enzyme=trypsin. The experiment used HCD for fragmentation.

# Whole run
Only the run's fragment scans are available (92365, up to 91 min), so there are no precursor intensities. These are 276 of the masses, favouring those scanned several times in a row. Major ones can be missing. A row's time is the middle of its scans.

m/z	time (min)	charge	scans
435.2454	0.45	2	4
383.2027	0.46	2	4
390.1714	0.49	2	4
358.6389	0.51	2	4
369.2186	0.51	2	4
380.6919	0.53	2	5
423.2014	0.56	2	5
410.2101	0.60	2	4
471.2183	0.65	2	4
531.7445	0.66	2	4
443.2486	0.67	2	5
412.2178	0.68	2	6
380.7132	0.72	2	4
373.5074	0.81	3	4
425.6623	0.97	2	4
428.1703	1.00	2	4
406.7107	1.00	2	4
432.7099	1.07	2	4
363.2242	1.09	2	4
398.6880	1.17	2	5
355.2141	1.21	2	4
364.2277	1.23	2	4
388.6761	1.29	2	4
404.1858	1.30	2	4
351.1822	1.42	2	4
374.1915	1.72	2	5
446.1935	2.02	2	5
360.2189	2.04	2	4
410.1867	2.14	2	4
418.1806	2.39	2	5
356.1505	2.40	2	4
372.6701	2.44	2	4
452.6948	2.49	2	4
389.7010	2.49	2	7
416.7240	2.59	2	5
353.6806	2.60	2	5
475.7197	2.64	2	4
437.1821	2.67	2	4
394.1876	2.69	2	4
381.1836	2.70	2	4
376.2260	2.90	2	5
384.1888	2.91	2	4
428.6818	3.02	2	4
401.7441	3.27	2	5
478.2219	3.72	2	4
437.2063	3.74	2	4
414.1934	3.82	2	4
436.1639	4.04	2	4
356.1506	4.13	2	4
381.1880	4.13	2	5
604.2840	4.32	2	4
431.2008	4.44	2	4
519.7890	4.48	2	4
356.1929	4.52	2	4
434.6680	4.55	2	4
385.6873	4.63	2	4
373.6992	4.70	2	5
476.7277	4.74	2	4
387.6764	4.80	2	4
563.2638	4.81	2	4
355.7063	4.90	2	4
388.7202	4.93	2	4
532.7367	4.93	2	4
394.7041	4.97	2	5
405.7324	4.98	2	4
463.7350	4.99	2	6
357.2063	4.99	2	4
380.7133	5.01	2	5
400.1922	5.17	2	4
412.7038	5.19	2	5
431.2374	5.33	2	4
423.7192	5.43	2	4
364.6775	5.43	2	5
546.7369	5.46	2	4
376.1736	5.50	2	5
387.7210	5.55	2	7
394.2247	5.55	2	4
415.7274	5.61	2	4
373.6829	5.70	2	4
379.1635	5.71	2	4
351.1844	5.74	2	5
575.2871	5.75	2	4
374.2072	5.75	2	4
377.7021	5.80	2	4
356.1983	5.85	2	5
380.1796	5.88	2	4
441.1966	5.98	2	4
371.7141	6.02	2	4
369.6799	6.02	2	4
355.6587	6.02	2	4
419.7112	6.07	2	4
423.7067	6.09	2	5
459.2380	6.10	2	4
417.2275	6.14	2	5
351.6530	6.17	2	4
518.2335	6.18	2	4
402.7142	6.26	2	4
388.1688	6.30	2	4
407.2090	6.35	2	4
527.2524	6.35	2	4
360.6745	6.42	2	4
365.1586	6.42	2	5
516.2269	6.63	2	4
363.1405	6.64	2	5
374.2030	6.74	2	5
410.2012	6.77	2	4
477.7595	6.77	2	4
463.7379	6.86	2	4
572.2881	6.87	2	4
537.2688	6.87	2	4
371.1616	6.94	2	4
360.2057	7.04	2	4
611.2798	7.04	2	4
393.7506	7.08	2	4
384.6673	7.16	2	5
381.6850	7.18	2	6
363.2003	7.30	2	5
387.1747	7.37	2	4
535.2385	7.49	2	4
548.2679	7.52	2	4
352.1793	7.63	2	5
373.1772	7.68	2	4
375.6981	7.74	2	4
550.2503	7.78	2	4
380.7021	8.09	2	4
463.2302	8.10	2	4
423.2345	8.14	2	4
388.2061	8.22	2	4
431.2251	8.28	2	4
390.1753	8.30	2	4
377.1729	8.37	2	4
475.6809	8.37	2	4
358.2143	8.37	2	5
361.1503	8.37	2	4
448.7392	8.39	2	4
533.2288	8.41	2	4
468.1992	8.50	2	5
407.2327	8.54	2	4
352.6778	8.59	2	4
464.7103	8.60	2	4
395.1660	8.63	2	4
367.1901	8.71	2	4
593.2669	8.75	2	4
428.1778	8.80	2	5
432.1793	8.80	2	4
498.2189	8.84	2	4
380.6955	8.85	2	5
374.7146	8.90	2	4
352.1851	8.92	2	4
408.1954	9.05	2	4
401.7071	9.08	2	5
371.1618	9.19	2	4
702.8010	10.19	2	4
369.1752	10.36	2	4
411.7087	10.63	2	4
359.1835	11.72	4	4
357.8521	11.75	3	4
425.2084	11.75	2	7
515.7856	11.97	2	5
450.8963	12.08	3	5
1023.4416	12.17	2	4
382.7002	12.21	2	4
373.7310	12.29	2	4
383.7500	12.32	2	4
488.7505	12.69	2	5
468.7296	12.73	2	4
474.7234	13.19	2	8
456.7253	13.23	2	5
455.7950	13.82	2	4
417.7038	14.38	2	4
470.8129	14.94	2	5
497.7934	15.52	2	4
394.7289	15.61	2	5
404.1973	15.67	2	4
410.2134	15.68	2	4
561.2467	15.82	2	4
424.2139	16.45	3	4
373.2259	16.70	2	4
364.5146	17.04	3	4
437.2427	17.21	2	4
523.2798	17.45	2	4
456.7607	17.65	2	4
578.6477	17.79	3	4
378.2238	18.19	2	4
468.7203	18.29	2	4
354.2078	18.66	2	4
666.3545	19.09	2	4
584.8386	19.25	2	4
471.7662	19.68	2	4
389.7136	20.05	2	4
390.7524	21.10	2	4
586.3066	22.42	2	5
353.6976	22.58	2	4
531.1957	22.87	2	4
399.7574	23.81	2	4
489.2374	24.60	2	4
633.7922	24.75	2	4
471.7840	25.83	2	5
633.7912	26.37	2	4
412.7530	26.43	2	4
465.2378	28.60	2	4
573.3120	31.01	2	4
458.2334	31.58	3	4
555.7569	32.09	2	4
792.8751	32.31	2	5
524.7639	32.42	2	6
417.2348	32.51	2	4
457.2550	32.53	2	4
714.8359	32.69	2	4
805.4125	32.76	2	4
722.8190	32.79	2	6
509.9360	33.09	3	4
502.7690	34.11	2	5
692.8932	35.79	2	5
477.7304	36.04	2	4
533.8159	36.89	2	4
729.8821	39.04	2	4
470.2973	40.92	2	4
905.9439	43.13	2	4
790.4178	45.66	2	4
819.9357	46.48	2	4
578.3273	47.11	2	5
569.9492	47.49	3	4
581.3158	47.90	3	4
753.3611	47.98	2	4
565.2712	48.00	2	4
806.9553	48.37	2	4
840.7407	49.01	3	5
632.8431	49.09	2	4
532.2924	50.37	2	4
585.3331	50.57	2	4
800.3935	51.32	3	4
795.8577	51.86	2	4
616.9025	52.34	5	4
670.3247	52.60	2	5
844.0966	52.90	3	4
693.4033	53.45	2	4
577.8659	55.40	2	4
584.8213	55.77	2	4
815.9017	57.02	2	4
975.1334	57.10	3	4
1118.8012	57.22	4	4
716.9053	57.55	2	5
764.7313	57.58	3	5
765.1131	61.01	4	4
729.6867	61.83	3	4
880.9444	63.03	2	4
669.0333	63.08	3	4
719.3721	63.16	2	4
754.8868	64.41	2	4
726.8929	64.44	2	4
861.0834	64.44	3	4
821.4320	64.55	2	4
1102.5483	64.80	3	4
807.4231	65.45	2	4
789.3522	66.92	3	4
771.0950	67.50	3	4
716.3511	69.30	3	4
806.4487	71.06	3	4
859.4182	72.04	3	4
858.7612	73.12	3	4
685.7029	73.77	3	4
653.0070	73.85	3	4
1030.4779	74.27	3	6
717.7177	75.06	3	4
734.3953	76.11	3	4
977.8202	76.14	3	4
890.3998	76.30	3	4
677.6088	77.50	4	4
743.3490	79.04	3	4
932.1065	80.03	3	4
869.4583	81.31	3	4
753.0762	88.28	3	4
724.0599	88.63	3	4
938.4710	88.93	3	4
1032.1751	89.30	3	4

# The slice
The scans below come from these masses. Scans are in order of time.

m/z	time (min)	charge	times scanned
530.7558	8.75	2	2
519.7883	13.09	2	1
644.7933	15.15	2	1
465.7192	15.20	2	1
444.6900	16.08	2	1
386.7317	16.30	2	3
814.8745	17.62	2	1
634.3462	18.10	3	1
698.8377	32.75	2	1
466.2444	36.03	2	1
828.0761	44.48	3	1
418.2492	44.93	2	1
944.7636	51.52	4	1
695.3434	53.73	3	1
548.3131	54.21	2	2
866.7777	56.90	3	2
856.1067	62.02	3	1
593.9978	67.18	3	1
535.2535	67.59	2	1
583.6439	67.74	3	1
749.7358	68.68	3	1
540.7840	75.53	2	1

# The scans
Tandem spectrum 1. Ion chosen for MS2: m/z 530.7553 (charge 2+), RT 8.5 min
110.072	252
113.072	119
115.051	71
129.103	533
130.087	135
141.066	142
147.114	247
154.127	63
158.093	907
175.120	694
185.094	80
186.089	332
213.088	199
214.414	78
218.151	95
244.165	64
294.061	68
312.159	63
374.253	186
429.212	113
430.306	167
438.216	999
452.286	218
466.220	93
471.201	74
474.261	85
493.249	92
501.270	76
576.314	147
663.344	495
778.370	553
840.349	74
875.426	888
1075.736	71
Assignments:
- 175.120: y(1)+
- 374.253: y(3)+
- 576.314: y(5)+
- 663.344: y(6)+
- 778.370: y(7)+
- 875.426: y(8)+
- 438.216: y(8)++
- 186.089: b(2)+
- 429.212: y(8)-H2O++
- 158.093: a(2)+
- 185.094: int PD-CO
- 213.088: int PD
Candidate: NAPDSSDAKR - 0.99

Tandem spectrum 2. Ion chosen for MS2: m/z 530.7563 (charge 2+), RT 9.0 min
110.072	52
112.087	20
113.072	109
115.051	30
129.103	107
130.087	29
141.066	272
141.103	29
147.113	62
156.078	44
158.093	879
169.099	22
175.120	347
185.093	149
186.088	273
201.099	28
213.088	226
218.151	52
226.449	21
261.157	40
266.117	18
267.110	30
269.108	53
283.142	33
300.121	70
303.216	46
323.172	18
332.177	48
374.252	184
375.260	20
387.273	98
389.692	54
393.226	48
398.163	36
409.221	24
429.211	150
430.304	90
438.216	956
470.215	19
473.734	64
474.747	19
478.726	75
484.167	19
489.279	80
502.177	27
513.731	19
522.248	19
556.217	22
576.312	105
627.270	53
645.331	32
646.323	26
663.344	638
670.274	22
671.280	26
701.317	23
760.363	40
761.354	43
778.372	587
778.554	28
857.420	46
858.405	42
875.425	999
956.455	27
The same precursor as scan 1. The peaks in common include scan 1's b(2)+, y(1)+, y(3)+, y(5)+, y(6)+, y(7)+, y(8)+ and y(8)++.
Assignments:
- 175.120: y(1)+
- 303.216: y(2)+
- 374.252: y(3)+
- 489.279: y(4)+
- 576.312: y(5)+
- 663.344: y(6)+
- 332.177: y(6)++
- 778.372: y(7)+
- 389.692: y(7)++
- 875.425: y(8)+
- 438.216: y(8)++
- 473.734: y(9)++
- 186.088: b(2)+
- 283.142: b(3)+
- 645.331: y(6)-H2O+
- 646.323: y(6)-NH3+
- 323.172: y(6)-H2O++
- 760.363: y(7)-H2O+
- 857.420: y(8)-H2O+
- 858.405: y(8)-NH3+
- 429.211: y(8)-H2O++
- 266.117: b(3)-NH3+
- 158.093: a(2)+
- 522.248: precursor-NH3++
- 141.103: int AP-CO
- 169.099: int AP
- 185.093: int PD-CO
- 213.088: int PD
- 300.121: int PDS
- 502.177: int PDSSD
- 112.087: imm. R-NH3
Candidate: NAPDSSDAKR - 0.99

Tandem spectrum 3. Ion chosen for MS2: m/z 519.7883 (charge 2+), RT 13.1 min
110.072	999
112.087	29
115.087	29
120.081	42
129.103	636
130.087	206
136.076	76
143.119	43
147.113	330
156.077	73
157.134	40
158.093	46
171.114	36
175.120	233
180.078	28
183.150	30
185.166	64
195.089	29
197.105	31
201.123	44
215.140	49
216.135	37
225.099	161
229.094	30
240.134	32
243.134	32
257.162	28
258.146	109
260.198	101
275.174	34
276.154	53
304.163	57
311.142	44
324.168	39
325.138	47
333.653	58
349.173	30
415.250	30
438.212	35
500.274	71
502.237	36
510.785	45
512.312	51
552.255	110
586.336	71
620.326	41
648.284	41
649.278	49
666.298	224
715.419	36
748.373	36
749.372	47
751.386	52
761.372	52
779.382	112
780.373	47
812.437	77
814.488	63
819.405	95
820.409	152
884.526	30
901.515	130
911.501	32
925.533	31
Assignments:
- 147.113: y(1)+
- 260.198: y(2)+
- 715.419: y(6)+
- 814.488: y(7)+
- 901.515: y(8)+
- 225.099: b(2)+
- 324.168: b(3)+
- 438.212: b(4)+
- 552.255: b(5)+
- 666.298: b(6)+
- 333.653: b(6)++
- 779.382: b(7)+
- 129.103: y(1)-H2O+
- 130.087: y(1)-NH3+
- 648.284: b(6)-H2O+
- 649.278: b(6)-NH3+
- 325.138: b(6)-NH3++
- 761.372: b(7)-H2O+
- 197.105: a(2)+
- 751.386: a(7)+
- 510.785: precursor-H2O++
- 229.094: int NN
- 110.072: imm. H
Candidate: HSVNNNLLK - 0.99

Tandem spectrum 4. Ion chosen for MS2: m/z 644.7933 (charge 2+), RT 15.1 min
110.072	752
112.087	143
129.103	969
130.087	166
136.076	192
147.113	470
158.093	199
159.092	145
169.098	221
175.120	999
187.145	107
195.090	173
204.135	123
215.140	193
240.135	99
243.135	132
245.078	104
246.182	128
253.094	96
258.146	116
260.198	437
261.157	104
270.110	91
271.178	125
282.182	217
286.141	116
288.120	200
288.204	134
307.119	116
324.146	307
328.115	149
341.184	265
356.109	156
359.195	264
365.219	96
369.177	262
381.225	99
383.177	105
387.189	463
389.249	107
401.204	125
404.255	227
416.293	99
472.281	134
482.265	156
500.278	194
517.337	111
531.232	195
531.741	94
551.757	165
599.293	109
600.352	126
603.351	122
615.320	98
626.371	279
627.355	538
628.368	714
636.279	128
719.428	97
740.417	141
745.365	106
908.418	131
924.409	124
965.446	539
Assignments:
- 175.120: y(1)+
- 745.365: y(6)+
- 908.418: y(7)+
- 965.446: y(8)+
- 551.757: y(9)++
- 324.146: b(2)+
- 158.093: y(1)-NH3+
- 636.279: precursor-NH3++
- 110.072: imm. H
- 112.087: imm. R-NH3
- 136.076: imm. Y
- 159.092: imm. W
Candidate: WHGYINNNDR - 0.85

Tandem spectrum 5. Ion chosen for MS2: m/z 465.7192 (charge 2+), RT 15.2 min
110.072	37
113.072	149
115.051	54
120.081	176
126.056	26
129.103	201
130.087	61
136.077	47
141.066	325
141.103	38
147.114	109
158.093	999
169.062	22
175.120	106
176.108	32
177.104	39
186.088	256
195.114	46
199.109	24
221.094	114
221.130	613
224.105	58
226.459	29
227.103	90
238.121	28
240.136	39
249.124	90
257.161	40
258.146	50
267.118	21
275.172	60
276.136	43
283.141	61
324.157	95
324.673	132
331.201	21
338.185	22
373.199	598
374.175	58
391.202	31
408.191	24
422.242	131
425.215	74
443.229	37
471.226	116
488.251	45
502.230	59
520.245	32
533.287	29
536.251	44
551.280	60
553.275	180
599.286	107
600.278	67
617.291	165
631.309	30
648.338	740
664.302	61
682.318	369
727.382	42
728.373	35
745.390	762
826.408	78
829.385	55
Assignments:
- 175.120: y(1)+
- 338.185: y(2)+
- 425.215: y(3)+
- 553.275: y(4)+
- 682.318: y(5)+
- 829.385: y(6)+
- 249.124: b(2)+
- 158.093: y(1)-NH3+
- 408.191: y(3)-NH3+
- 536.251: y(4)-NH3+
- 664.302: y(5)-H2O+
- 221.130: a(2)+
- 120.081: imm. F
- 136.077: imm. Y
Candidate: TFEQSYR - 0.99

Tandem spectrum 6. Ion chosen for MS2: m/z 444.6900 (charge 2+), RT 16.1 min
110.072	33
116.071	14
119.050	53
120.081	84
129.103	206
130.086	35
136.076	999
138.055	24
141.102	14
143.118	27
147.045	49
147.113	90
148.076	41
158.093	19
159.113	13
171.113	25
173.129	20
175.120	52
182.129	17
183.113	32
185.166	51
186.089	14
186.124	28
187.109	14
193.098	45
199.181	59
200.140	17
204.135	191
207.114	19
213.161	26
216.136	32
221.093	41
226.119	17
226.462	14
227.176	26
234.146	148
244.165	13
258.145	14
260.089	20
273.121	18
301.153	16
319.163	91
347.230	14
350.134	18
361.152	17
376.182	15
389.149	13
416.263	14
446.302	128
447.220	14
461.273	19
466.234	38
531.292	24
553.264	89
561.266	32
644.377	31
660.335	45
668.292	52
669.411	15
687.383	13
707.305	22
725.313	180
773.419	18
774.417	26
Assignments:
- 147.113: y(1)+
- 204.135: y(2)+
- 319.163: y(3)+
- 466.234: y(4)+
- 553.264: y(5)+
- 668.292: y(6)+
- 725.313: y(7)+
- 221.093: b(2)+
- 129.103: y(1)-H2O+
- 130.086: y(1)-NH3+
- 186.124: y(2)-H2O+
- 187.109: y(2)-NH3+
- 301.153: y(3)-H2O+
- 707.305: y(7)-H2O+
- 193.098: a(2)+
- 260.089: int GDS
- 350.134: int DSF
- 120.081: imm. F
- 136.076: imm. Y
Candidate: YGDSFDGK - 0.99

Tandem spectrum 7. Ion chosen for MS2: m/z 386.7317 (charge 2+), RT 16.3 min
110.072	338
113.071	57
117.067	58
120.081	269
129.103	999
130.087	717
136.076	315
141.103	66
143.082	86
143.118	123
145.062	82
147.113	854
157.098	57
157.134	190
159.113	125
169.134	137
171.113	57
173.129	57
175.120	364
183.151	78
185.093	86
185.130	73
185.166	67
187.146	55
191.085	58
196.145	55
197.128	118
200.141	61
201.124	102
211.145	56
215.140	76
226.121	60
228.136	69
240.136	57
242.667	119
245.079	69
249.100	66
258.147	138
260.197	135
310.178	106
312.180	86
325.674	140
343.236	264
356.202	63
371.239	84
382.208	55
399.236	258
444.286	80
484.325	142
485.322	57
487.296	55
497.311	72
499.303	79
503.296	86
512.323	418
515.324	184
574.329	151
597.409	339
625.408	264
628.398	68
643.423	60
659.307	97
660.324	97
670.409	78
Assignments:
- 147.113: y(1)+
- 343.236: y(3)+
- 444.286: y(4)+
- 515.324: y(5)+
- 628.398: y(6)+
- 145.062: b(2)+
- 258.147: b(3)+
- 129.103: y(1)-H2O+
- 130.087: y(1)-NH3+
- 497.311: y(5)-H2O+
- 240.136: b(3)-H2O+
- 117.067: a(2)+
Candidate: SGLATPVK - 0.98

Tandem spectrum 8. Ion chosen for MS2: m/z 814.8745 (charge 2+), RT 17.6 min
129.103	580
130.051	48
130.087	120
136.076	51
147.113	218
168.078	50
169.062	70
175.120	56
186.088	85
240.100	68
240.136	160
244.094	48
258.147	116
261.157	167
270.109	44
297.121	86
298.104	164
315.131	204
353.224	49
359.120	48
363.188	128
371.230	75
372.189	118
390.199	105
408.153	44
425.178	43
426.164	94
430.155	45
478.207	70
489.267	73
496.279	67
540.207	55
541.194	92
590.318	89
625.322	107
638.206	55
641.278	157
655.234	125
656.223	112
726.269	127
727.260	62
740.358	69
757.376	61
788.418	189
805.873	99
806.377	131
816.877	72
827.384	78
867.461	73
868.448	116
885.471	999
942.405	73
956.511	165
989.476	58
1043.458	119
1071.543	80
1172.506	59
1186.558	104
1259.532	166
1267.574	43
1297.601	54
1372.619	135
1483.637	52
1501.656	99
Assignments:
- 147.113: y(1)+
- 261.157: y(2)+
- 390.199: y(3)+
- 489.267: y(4)+
- 590.318: y(5)+
- 788.418: y(7)+
- 885.471: y(8)+
- 956.511: y(9)+
- 1071.543: y(10)+
- 1186.558: y(11)+
- 186.088: b(2)+
- 315.131: b(3)+
- 129.103: y(1)-H2O+
- 130.087: y(1)-NH3+
- 372.189: y(3)-H2O+
- 867.461: y(8)-H2O+
- 868.448: y(8)-NH3+
- 1297.601: y(12)-NH3+
- 168.078: b(2)-H2O+
- 169.062: b(2)-NH3+
- 297.121: b(3)-H2O+
- 298.104: b(3)-NH3+
- 425.178: b(4)-H2O+
- 426.164: b(4)-NH3+
- 540.207: b(5)-H2O+
- 541.194: b(5)-NH3+
- 655.234: b(6)-H2O+
- 656.223: b(6)-NH3+
- 726.269: b(7)-H2O+
- 727.260: b(7)-NH3+
- 805.873: precursor-H2O++
- 244.094: int QD
- 359.120: int QDD
- 496.279: int PPTTV
- 625.322: int PPTTVE
- 806.377: precursor-H2O++ 13C
Candidate: QGEQDDAPPTTVENK - 0.99

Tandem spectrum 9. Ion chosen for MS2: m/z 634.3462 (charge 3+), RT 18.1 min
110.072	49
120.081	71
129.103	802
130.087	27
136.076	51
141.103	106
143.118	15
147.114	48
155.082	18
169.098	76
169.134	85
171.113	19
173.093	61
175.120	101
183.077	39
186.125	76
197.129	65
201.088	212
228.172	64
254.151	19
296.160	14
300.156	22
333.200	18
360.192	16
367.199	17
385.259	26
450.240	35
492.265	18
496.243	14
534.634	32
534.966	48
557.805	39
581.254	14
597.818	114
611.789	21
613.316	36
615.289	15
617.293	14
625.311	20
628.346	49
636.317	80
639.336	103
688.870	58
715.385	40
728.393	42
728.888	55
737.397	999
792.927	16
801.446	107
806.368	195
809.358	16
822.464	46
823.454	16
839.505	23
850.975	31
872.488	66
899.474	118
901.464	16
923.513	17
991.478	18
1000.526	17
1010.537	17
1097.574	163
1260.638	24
Assignments:
- 175.120: y(1)+
- 385.259: y(3)+
- 557.805: y(10)++
- 639.336: y(11)++
- 688.870: y(12)++
- 737.397: y(13)++
- 801.446: y(14)++
- 534.634: y(14)+++
- 850.975: y(15)++
- 201.088: b(2)+
- 300.156: b(3)+
- 822.464: y(7)-NH3+
- 923.513: y(8)-NH3+
- 1010.537: y(9)-NH3+
- 1097.574: y(10)-NH3+
- 1260.638: y(11)-NH3+
- 728.393: y(13)-H2O++
- 728.888: y(13)-NH3++
- 792.927: y(14)-NH3++
- 183.077: b(2)-H2O+
- 254.151: b(5)-H2O++
- 173.093: a(2)+
- 628.346: precursor-H2O+++
- 143.118: int AV-CO
- 169.134: int PV-CO
- 171.113: int AV
- 197.129: int PV
- 228.172: int VK
- 360.192: int PVY
- 136.076: imm. Y
- 534.966: y(14)+++ 13C
Candidate: EAVKPVYSSTPSNRPLR - 0.99

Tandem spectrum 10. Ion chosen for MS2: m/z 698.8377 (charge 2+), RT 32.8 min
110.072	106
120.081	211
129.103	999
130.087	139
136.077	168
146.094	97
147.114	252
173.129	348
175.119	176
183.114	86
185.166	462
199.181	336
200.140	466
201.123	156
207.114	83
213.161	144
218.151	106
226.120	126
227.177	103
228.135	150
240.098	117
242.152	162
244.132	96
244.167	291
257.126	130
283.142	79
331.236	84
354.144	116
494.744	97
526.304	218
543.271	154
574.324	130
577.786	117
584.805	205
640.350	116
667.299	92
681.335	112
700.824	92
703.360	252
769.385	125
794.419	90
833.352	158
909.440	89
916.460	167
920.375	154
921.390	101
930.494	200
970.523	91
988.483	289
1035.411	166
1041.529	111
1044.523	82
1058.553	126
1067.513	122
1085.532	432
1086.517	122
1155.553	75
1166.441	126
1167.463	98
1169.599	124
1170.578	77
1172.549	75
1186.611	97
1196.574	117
Assignments:
- 175.119: y(1)+
- 681.335: y(6)+
- 794.419: y(7)+
- 909.440: y(8)+
- 1067.513: y(10)+
- 1196.574: y(11)+
- 201.123: b(2)+
- 183.114: b(2)-H2O+
- 173.129: a(2)+
- 120.081: imm. F
Candidate: TVESADISFSNAR - 0.90

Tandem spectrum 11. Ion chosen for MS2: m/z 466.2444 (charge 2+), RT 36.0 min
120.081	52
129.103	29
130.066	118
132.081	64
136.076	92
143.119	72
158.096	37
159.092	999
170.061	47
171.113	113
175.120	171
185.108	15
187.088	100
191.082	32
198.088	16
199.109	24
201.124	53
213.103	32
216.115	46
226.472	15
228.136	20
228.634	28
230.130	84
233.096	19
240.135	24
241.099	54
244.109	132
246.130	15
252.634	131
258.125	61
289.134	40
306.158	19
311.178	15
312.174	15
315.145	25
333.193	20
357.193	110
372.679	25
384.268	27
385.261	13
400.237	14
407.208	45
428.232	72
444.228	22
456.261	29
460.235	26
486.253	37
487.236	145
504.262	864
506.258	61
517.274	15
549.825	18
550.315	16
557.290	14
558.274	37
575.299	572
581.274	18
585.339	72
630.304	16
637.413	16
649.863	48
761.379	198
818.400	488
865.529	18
Assignments:
- 175.120: y(1)+
- 306.158: y(2)+
- 407.208: y(3)+
- 504.262: y(4)+
- 252.634: y(4)++
- 575.299: y(5)+
- 761.379: y(6)+
- 818.400: y(7)+
- 171.113: b(2)+
- 357.193: b(3)+
- 428.232: b(4)+
- 289.134: y(2)-NH3+
- 486.253: y(4)-H2O+
- 487.236: y(4)-NH3+
- 557.290: y(5)-H2O+
- 558.274: y(5)-NH3+
- 372.679: y(6)-NH3++
- 143.119: a(2)+
- 400.237: a(4)+
- 199.109: int PT
- 216.115: int GW-CO
- 230.130: int WA-CO
- 233.096: int TM
- 244.109: int GW
- 258.125: int WA
- 315.145: int GWA
- 159.092: imm. W
Candidate: LGWAPTMR - 0.99

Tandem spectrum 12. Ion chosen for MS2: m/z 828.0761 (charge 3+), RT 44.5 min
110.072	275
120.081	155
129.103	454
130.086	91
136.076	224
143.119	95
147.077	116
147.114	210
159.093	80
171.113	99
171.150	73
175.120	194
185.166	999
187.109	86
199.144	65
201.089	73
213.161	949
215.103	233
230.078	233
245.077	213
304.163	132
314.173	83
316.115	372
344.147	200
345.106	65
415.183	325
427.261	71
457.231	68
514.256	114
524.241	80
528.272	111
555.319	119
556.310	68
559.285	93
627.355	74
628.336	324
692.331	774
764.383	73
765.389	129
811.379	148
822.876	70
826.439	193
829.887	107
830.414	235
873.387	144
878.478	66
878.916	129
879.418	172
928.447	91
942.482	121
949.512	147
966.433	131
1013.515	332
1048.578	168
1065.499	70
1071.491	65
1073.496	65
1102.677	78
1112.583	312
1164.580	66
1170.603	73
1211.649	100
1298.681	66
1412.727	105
Assignments:
- 147.114: y(1)+
- 524.241: y(4)+
- 692.331: y(6)+
- 942.482: y(8)+
- 1013.515: y(9)+
- 1112.583: y(10)+
- 1211.649: y(11)+
- 1298.681: y(12)+
- 1412.727: y(13)+
- 764.383: y(14)++
- 878.916: y(16)++
- 928.447: y(17)++
- 213.161: b(2)+
- 427.261: b(4)+
- 129.103: y(1)-H2O+
- 130.086: y(1)-NH3+
- 628.336: y(6)-CH4SO+
- 765.389: y(7)-CH4SO+
- 811.379: y(7)-H2O+
- 878.478: y(8)-CH4SO+
- 949.512: y(9)-CH4SO+
- 1048.578: y(10)-CH4SO+
- 185.166: a(2)+
- 143.119: int AV-CO
- 171.113: int AV
- 171.150: int VV-CO
- 187.109: int SV
- 199.144: int VV
- 201.089: int EA
- 215.103: int VD
- 230.078: int ND
- 245.077: int DE
- 314.173: int VVD
- 316.115: int DEA
- 344.147: int VDE
- 345.106: int NDD
- 415.183: int VDEA
- 110.072: imm. H
- 879.418: y(16)++ 13C
Candidate: LVVDEAVNDDNSVVALHPATM(ox)EK - 0.99

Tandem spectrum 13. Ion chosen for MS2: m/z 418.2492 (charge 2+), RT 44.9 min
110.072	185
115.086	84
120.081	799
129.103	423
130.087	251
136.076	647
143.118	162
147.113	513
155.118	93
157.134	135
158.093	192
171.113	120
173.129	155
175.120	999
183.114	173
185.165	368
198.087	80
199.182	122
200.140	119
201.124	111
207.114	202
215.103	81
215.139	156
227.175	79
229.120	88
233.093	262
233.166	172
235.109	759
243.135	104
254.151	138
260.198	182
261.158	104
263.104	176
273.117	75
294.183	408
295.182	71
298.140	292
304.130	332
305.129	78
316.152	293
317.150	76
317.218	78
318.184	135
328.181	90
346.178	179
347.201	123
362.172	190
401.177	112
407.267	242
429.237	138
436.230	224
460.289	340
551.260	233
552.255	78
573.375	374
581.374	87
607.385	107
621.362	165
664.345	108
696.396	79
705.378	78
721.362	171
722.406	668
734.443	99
Assignments:
- 147.113: y(1)+
- 294.183: y(2)+
- 407.267: y(3)+
- 607.385: y(5)+
- 722.406: y(6)+
- 229.120: b(2)+
- 316.152: b(3)+
- 429.237: b(4)+
- 129.103: y(1)-H2O+
- 130.087: y(1)-NH3+
- 298.140: b(3)-H2O+
- 201.124: a(2)+
- 120.081: imm. F
Candidate: IN(deam)SLLFK - 0.99

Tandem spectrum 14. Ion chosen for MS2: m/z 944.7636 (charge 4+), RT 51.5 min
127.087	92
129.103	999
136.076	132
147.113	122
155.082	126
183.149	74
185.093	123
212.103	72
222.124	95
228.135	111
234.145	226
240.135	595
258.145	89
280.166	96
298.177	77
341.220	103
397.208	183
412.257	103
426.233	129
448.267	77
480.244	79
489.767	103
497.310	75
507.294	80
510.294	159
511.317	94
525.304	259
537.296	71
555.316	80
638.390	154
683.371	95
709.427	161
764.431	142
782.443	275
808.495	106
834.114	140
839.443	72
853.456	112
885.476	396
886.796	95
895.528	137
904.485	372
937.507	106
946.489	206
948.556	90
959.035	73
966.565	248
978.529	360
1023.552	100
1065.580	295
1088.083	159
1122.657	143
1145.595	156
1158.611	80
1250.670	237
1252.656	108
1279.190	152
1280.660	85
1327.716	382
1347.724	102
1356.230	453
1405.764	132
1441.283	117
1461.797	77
Assignments:
- 147.113: y(1)+
- 234.145: y(2)+
- 397.208: y(3)+
- 510.294: y(4)+
- 978.529: y(9)+
- 489.767: y(9)++
- 1461.797: y(14)+
- 959.035: y(18)++
- 1023.552: y(19)++
- 1088.083: y(20)++
- 1145.595: y(21)++
- 1250.670: y(23)++
- 834.114: y(23)+++
- 1279.190: y(24)++
- 1327.716: y(25)++
- 885.476: y(25)+++
- 1405.764: y(27)++
- 937.507: y(27)+++
- 1441.283: y(28)++
- 258.145: b(2)+
- 555.316: b(5)+
- 683.371: b(7)+
- 782.443: b(8)+
- 895.528: b(9)+
- 448.267: b(9)++
- 966.565: b(10)+
- 1122.657: b(12)+
- 1356.230: b(27)++
- 904.485: b(27)+++
- 129.103: y(1)-H2O+
- 1347.724: y(13)-NH3+
- 240.135: b(2)-H2O+
- 537.296: b(5)-H2O+
- 764.431: b(8)-H2O+
- 948.556: b(10)-H2O+
- 127.087: int GP-CO
- 155.082: int GP
- 185.093: int PS
- 212.103: int GPG
- 228.135: int GAV
- 280.166: int PSI-H2O
- 298.177: int PSI
- 341.220: int IGAV
- 426.233: int PSIGA
- 480.244: int PGPLD
- 525.304: int PSIGAV
- 136.076: imm. Y
Candidate: EKPSIGAVIAVGPGPLDEEGNRKPLSVSPGNTVLYSK - 0.99

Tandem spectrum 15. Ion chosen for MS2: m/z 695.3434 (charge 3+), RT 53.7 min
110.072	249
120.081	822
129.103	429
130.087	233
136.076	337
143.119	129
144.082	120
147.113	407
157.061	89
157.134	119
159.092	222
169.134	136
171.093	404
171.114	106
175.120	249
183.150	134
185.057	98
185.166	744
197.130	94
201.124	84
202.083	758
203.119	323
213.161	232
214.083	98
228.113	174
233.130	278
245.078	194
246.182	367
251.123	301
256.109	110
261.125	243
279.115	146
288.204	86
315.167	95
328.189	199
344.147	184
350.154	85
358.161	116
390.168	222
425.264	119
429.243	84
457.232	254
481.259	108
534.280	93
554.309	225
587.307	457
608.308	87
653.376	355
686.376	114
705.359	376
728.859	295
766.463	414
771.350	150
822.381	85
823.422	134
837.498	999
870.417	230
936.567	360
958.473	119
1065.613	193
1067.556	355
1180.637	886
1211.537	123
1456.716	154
Assignments:
- 147.113: y(1)+
- 246.182: y(2)+
- 608.308: y(11)++
- 705.359: y(13)++
- 279.115: b(2)+
- 350.154: b(3)+
- 129.103: y(1)-H2O+
- 130.087: y(1)-NH3+
- 251.123: a(2)+
- 110.072: imm. H
- 120.081: imm. F
Candidate: FMAEPVPPHDDFIDGVAVK - 0.85

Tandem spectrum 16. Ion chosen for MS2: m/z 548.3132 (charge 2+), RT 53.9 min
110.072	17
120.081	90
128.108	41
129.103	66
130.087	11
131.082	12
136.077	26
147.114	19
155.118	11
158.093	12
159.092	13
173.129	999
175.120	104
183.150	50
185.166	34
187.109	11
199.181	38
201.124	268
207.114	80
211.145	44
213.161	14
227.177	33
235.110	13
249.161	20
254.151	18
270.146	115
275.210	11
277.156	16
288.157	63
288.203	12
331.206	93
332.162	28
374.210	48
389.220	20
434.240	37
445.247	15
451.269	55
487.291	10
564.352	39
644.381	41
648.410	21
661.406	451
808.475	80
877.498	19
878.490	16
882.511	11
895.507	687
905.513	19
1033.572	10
Assignments:
- 175.120: y(1)+
- 288.203: y(2)+
- 451.269: y(3)+
- 564.352: y(4)+
- 661.406: y(5)+
- 331.206: y(5)++
- 808.475: y(6)+
- 895.507: y(7)+
- 201.124: b(2)+
- 288.157: b(3)+
- 158.093: y(1)-NH3+
- 434.240: y(3)-NH3+
- 644.381: y(5)-NH3+
- 877.498: y(7)-H2O+
- 270.146: b(3)-H2O+
- 173.129: a(2)+
- 183.150: int PI-CO
- 187.109: int VS
- 207.114: int SF-CO
- 211.145: int PI
- 235.110: int SF
- 249.161: int IY-CO
- 277.156: int IY
- 332.162: int SFP
- 374.210: int PIY
- 445.247: int SFPI
- 487.291: int PIYL
- 120.081: imm. F
- 136.077: imm. Y
Candidate: TVSFPIYLR - 0.99

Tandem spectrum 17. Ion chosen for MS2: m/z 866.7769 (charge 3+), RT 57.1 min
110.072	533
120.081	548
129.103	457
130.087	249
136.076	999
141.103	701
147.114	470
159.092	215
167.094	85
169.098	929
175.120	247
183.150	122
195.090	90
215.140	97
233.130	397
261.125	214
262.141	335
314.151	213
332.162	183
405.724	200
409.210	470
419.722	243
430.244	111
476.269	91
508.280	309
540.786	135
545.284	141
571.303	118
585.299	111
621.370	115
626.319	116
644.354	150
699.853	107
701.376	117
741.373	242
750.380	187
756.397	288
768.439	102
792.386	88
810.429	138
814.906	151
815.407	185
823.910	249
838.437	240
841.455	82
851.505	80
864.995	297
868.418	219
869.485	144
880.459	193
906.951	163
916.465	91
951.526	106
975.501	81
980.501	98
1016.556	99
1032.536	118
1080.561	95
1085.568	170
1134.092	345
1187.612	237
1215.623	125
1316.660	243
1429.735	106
Assignments:
- 147.114: y(1)+
- 262.141: y(2)+
- 409.210: y(3)+
- 508.280: y(4)+
- 621.370: y(5)+
- 768.439: y(6)+
- 869.485: y(7)+
- 1016.556: y(8)+
- 1187.612: y(10)+
- 1316.660: y(11)+
- 1429.735: y(12)+
- 1085.568: y(19)++
- 1134.092: y(20)++
- 756.397: y(20)+++
- 1215.623: y(21)++
- 169.098: b(2)+
- 332.162: b(3)+
- 975.501: b(9)+
- 1032.536: b(10)+
- 585.299: b(11)++
- 129.103: y(1)-H2O+
- 130.087: y(1)-NH3+
- 314.151: b(3)-H2O+
- 906.951: b(17)-H2O++
- 980.501: b(18)-H2O++
- 141.103: a(2)+
- 167.094: int GH-CO
- 195.090: int GH
- 233.130: int PY-CO
- 261.125: int PY
- 545.284: int PPNHV
- 644.354: int PPNHVV
- 110.072: imm. H
- 120.081: imm. F
- 136.076: imm. Y
Candidate: APYPPNHVVGHLEGNFTFIVFDK - 0.99

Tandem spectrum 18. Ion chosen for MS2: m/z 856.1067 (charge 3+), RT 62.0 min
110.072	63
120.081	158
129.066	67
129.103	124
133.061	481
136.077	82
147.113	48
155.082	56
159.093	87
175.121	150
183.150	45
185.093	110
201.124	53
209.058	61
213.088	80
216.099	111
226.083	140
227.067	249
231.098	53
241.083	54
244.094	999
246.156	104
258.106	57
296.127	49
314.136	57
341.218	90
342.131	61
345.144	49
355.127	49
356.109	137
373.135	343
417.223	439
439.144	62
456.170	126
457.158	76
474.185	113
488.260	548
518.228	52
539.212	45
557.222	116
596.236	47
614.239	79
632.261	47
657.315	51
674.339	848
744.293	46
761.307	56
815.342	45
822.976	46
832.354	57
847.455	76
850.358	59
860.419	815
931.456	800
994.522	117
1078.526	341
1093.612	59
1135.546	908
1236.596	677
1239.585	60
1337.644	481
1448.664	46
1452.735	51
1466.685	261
Assignments:
- 147.113: y(1)+
- 847.455: y(7)+
- 994.522: y(8)+
- 1452.735: y(13)+
- 129.103: y(1)-H2O+
- 674.339: y(12)-H2O++
- 120.081: imm. F
Candidate: LGPGMMISVDLSSGQVFENTEVKK - 0.60

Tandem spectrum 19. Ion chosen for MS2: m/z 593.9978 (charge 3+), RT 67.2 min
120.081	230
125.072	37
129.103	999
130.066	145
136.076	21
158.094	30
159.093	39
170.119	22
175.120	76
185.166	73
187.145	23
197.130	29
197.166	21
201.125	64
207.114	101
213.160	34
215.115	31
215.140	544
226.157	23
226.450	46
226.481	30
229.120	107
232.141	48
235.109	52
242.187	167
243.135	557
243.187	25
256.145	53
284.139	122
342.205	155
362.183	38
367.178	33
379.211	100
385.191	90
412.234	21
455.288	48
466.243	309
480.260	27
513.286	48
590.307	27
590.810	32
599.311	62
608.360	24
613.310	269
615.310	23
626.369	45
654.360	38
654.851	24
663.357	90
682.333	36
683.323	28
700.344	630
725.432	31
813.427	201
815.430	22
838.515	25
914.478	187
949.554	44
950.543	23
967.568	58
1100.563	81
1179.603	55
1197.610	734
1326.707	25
Assignments:
- 175.120: y(1)+
- 232.141: y(2)+
- 379.211: y(3)+
- 466.243: y(4)+
- 613.310: y(5)+
- 700.344: y(6)+
- 813.427: y(7)+
- 914.478: y(8)+
- 1100.563: y(9)+
- 1197.610: y(10)+
- 599.311: y(10)++
- 663.357: y(11)++
- 243.135: b(2)+
- 342.205: b(3)+
- 455.288: b(4)+
- 967.568: b(8)+
- 158.094: y(1)-NH3+
- 215.115: y(2)-NH3+
- 362.183: y(3)-NH3+
- 682.333: y(6)-H2O+
- 683.323: y(6)-NH3+
- 1179.603: y(10)-H2O+
- 590.307: y(10)-H2O++
- 654.851: y(11)-NH3++
- 949.554: b(8)-H2O+
- 950.543: b(8)-NH3+
- 215.140: a(2)+
- 185.166: int VL-CO
- 201.125: int LS
- 207.114: int SF-CO
- 213.160: int VL
- 226.157: int KP
- 229.120: int EV
- 235.109: int SF
- 242.187: int LK
- 256.145: int PW-CO
- 284.139: int PW
- 367.178: int PWT-H2O
- 385.191: int PWT
- 412.234: int KPW
- 513.286: int KPWT
- 120.081: imm. F
- 159.093: imm. W
- 590.810: y(10)-H2O++ 13C
Candidate: LEVLKPWTLSFSFGR - 0.99

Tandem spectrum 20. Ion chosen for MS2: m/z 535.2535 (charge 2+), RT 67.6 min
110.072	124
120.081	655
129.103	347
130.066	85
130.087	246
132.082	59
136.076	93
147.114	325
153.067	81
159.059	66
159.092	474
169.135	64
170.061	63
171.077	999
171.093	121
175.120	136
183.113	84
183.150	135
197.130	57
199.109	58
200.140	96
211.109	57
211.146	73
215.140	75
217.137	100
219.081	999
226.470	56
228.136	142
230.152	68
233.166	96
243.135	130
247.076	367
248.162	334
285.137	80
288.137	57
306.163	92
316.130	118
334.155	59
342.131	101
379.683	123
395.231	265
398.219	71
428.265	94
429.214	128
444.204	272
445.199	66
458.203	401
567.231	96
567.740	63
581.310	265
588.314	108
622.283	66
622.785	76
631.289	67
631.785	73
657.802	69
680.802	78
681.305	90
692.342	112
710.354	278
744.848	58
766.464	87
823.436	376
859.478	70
Assignments:
- 147.114: y(1)+
- 248.162: y(2)+
- 395.231: y(3)+
- 581.310: y(4)+
- 710.354: y(5)+
- 823.436: y(6)+
- 247.076: b(2)+
- 129.103: y(1)-H2O+
- 130.087: y(1)-NH3+
- 230.152: y(2)-H2O+
- 692.342: y(5)-H2O+
- 219.081: a(2)+
- 215.140: int LE-CO
- 243.135: int LE
- 288.137: int EW-CO
- 306.163: int WF-CO
- 316.130: int EW
- 334.155: int WF
- 429.214: int LEW
- 120.081: imm. F
- 159.092: imm. W
Candidate: DMLEWFTK - 0.99

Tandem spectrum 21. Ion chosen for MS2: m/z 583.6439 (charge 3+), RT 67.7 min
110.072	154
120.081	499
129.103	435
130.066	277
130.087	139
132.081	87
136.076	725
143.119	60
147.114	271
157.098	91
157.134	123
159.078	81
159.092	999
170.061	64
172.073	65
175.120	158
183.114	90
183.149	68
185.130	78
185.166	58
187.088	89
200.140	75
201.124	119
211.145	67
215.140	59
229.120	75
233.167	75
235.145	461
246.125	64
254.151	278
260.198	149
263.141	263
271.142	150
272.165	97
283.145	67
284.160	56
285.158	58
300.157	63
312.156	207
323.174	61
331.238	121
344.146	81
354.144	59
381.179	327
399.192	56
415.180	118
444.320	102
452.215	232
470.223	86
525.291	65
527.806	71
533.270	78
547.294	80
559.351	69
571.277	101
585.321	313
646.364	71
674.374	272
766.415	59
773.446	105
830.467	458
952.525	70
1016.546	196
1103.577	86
Assignments:
- 147.114: y(1)+
- 260.198: y(2)+
- 331.238: y(3)+
- 444.320: y(4)+
- 559.351: y(5)+
- 674.374: y(6)+
- 773.446: y(7)+
- 830.467: y(8)+
- 1016.546: y(9)+
- 1103.577: y(10)+
- 263.141: b(2)+
- 533.270: b(5)+
- 646.364: b(6)+
- 129.103: y(1)-H2O+
- 130.087: y(1)-NH3+
- 235.145: a(2)+
- 157.098: int VG
- 157.134: int LA-CO
- 172.073: int GN
- 183.114: int LS-H2O
- 185.130: int LA
- 201.124: int LS
- 229.120: int DL
- 271.142: int VGN
- 285.158: int GNL
- 300.157: int DLA
- 344.146: int DDL
- 136.076: imm. Y
- 159.092: imm. W
Candidate: VYVGNLSWGVDDLALK - 0.99

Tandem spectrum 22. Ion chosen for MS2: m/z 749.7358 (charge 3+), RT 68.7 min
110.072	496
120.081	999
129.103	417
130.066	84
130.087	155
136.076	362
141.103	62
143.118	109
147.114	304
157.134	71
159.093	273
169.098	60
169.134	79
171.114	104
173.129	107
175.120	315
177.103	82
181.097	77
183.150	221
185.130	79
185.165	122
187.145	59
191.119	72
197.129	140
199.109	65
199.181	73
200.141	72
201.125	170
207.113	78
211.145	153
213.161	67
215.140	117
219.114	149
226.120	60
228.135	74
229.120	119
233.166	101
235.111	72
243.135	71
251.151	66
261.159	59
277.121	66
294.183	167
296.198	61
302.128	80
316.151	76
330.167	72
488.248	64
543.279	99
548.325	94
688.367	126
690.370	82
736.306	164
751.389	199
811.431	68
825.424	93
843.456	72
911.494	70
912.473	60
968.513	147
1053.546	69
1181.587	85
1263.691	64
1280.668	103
Assignments:
- 175.120: y(1)+
- 488.248: y(4)+
- 688.367: y(6)+
- 825.424: y(7)+
- 1053.546: y(9)+
- 1181.587: y(10)+
- 1280.668: y(11)+
- 690.370: y(12)++
- 811.431: y(14)++
- 911.494: y(16)++
- 110.072: imm. H
Candidate: GGTPLTVELVVQDLHSITPDR - 0.99

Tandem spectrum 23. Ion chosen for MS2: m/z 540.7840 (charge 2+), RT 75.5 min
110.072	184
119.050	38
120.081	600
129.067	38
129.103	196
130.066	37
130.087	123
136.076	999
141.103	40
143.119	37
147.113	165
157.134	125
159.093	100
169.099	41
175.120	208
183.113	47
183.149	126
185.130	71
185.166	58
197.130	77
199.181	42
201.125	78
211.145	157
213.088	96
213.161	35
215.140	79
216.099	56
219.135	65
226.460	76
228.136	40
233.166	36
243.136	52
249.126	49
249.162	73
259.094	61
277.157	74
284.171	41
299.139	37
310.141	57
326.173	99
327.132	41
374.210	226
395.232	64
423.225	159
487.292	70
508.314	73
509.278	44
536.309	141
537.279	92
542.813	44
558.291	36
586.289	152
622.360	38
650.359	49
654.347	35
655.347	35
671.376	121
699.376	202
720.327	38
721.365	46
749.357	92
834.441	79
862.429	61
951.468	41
Assignments:
- 219.135: y(2)+
- 211.145: b(2)+
- 326.173: b(3)+
- 423.225: b(4)+
- 536.309: b(5)+
- 699.376: b(6)+
- 862.429: b(7)+
- 201.125: y(2)-H2O+
- 183.149: a(2)+
- 395.232: a(4)+
- 508.314: a(5)+
- 671.376: a(6)+
- 834.441: a(7)+
- 310.141: int PDP
- 374.210: int PLY
- 586.289: int PDPLY
- 650.359: int PLYYI
- 749.357: int PDPLYY
- 136.076: imm. Y
Candidate: LPDPLYYIS - 0.98

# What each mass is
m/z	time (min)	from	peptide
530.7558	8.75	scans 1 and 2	NAPDSSDAKR
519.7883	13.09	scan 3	HSVNNNLLK
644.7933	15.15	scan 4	WHGYINNNDR
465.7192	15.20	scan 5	TFEQSYR
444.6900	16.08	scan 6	YGDSFDGK
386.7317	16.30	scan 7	SGLATPVK
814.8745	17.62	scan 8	QGEQDDAPPTTVENK
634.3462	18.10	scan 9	EAVKPVYSSTPSNRPLR
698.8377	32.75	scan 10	TVESADISFSNAR
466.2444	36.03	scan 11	LGWAPTMR
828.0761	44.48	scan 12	LVVDEAVNDDNSVVALHPATM(ox)EK
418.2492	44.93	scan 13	IN(deam)SLLFK
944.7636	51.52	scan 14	EKPSIGAVIAVGPGPLDEEGNRKPLSVSPGNTVLYSK
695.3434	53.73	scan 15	FMAEPVPPHDDFIDGVAVK
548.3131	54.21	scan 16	TVSFPIYLR
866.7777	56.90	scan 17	APYPPNHVVGHLEGNFTFIVFDK
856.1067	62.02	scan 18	LGPGMMISVDLSSGQVFENTEVKK (uncertain)
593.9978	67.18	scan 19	LEVLKPWTLSFSFGR
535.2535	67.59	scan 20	DMLEWFTK
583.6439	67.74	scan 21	VYVGNLSWGVDDLALK
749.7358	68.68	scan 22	GGTPLTVELVVQDLHSITPDR
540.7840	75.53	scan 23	LPDPLYYIS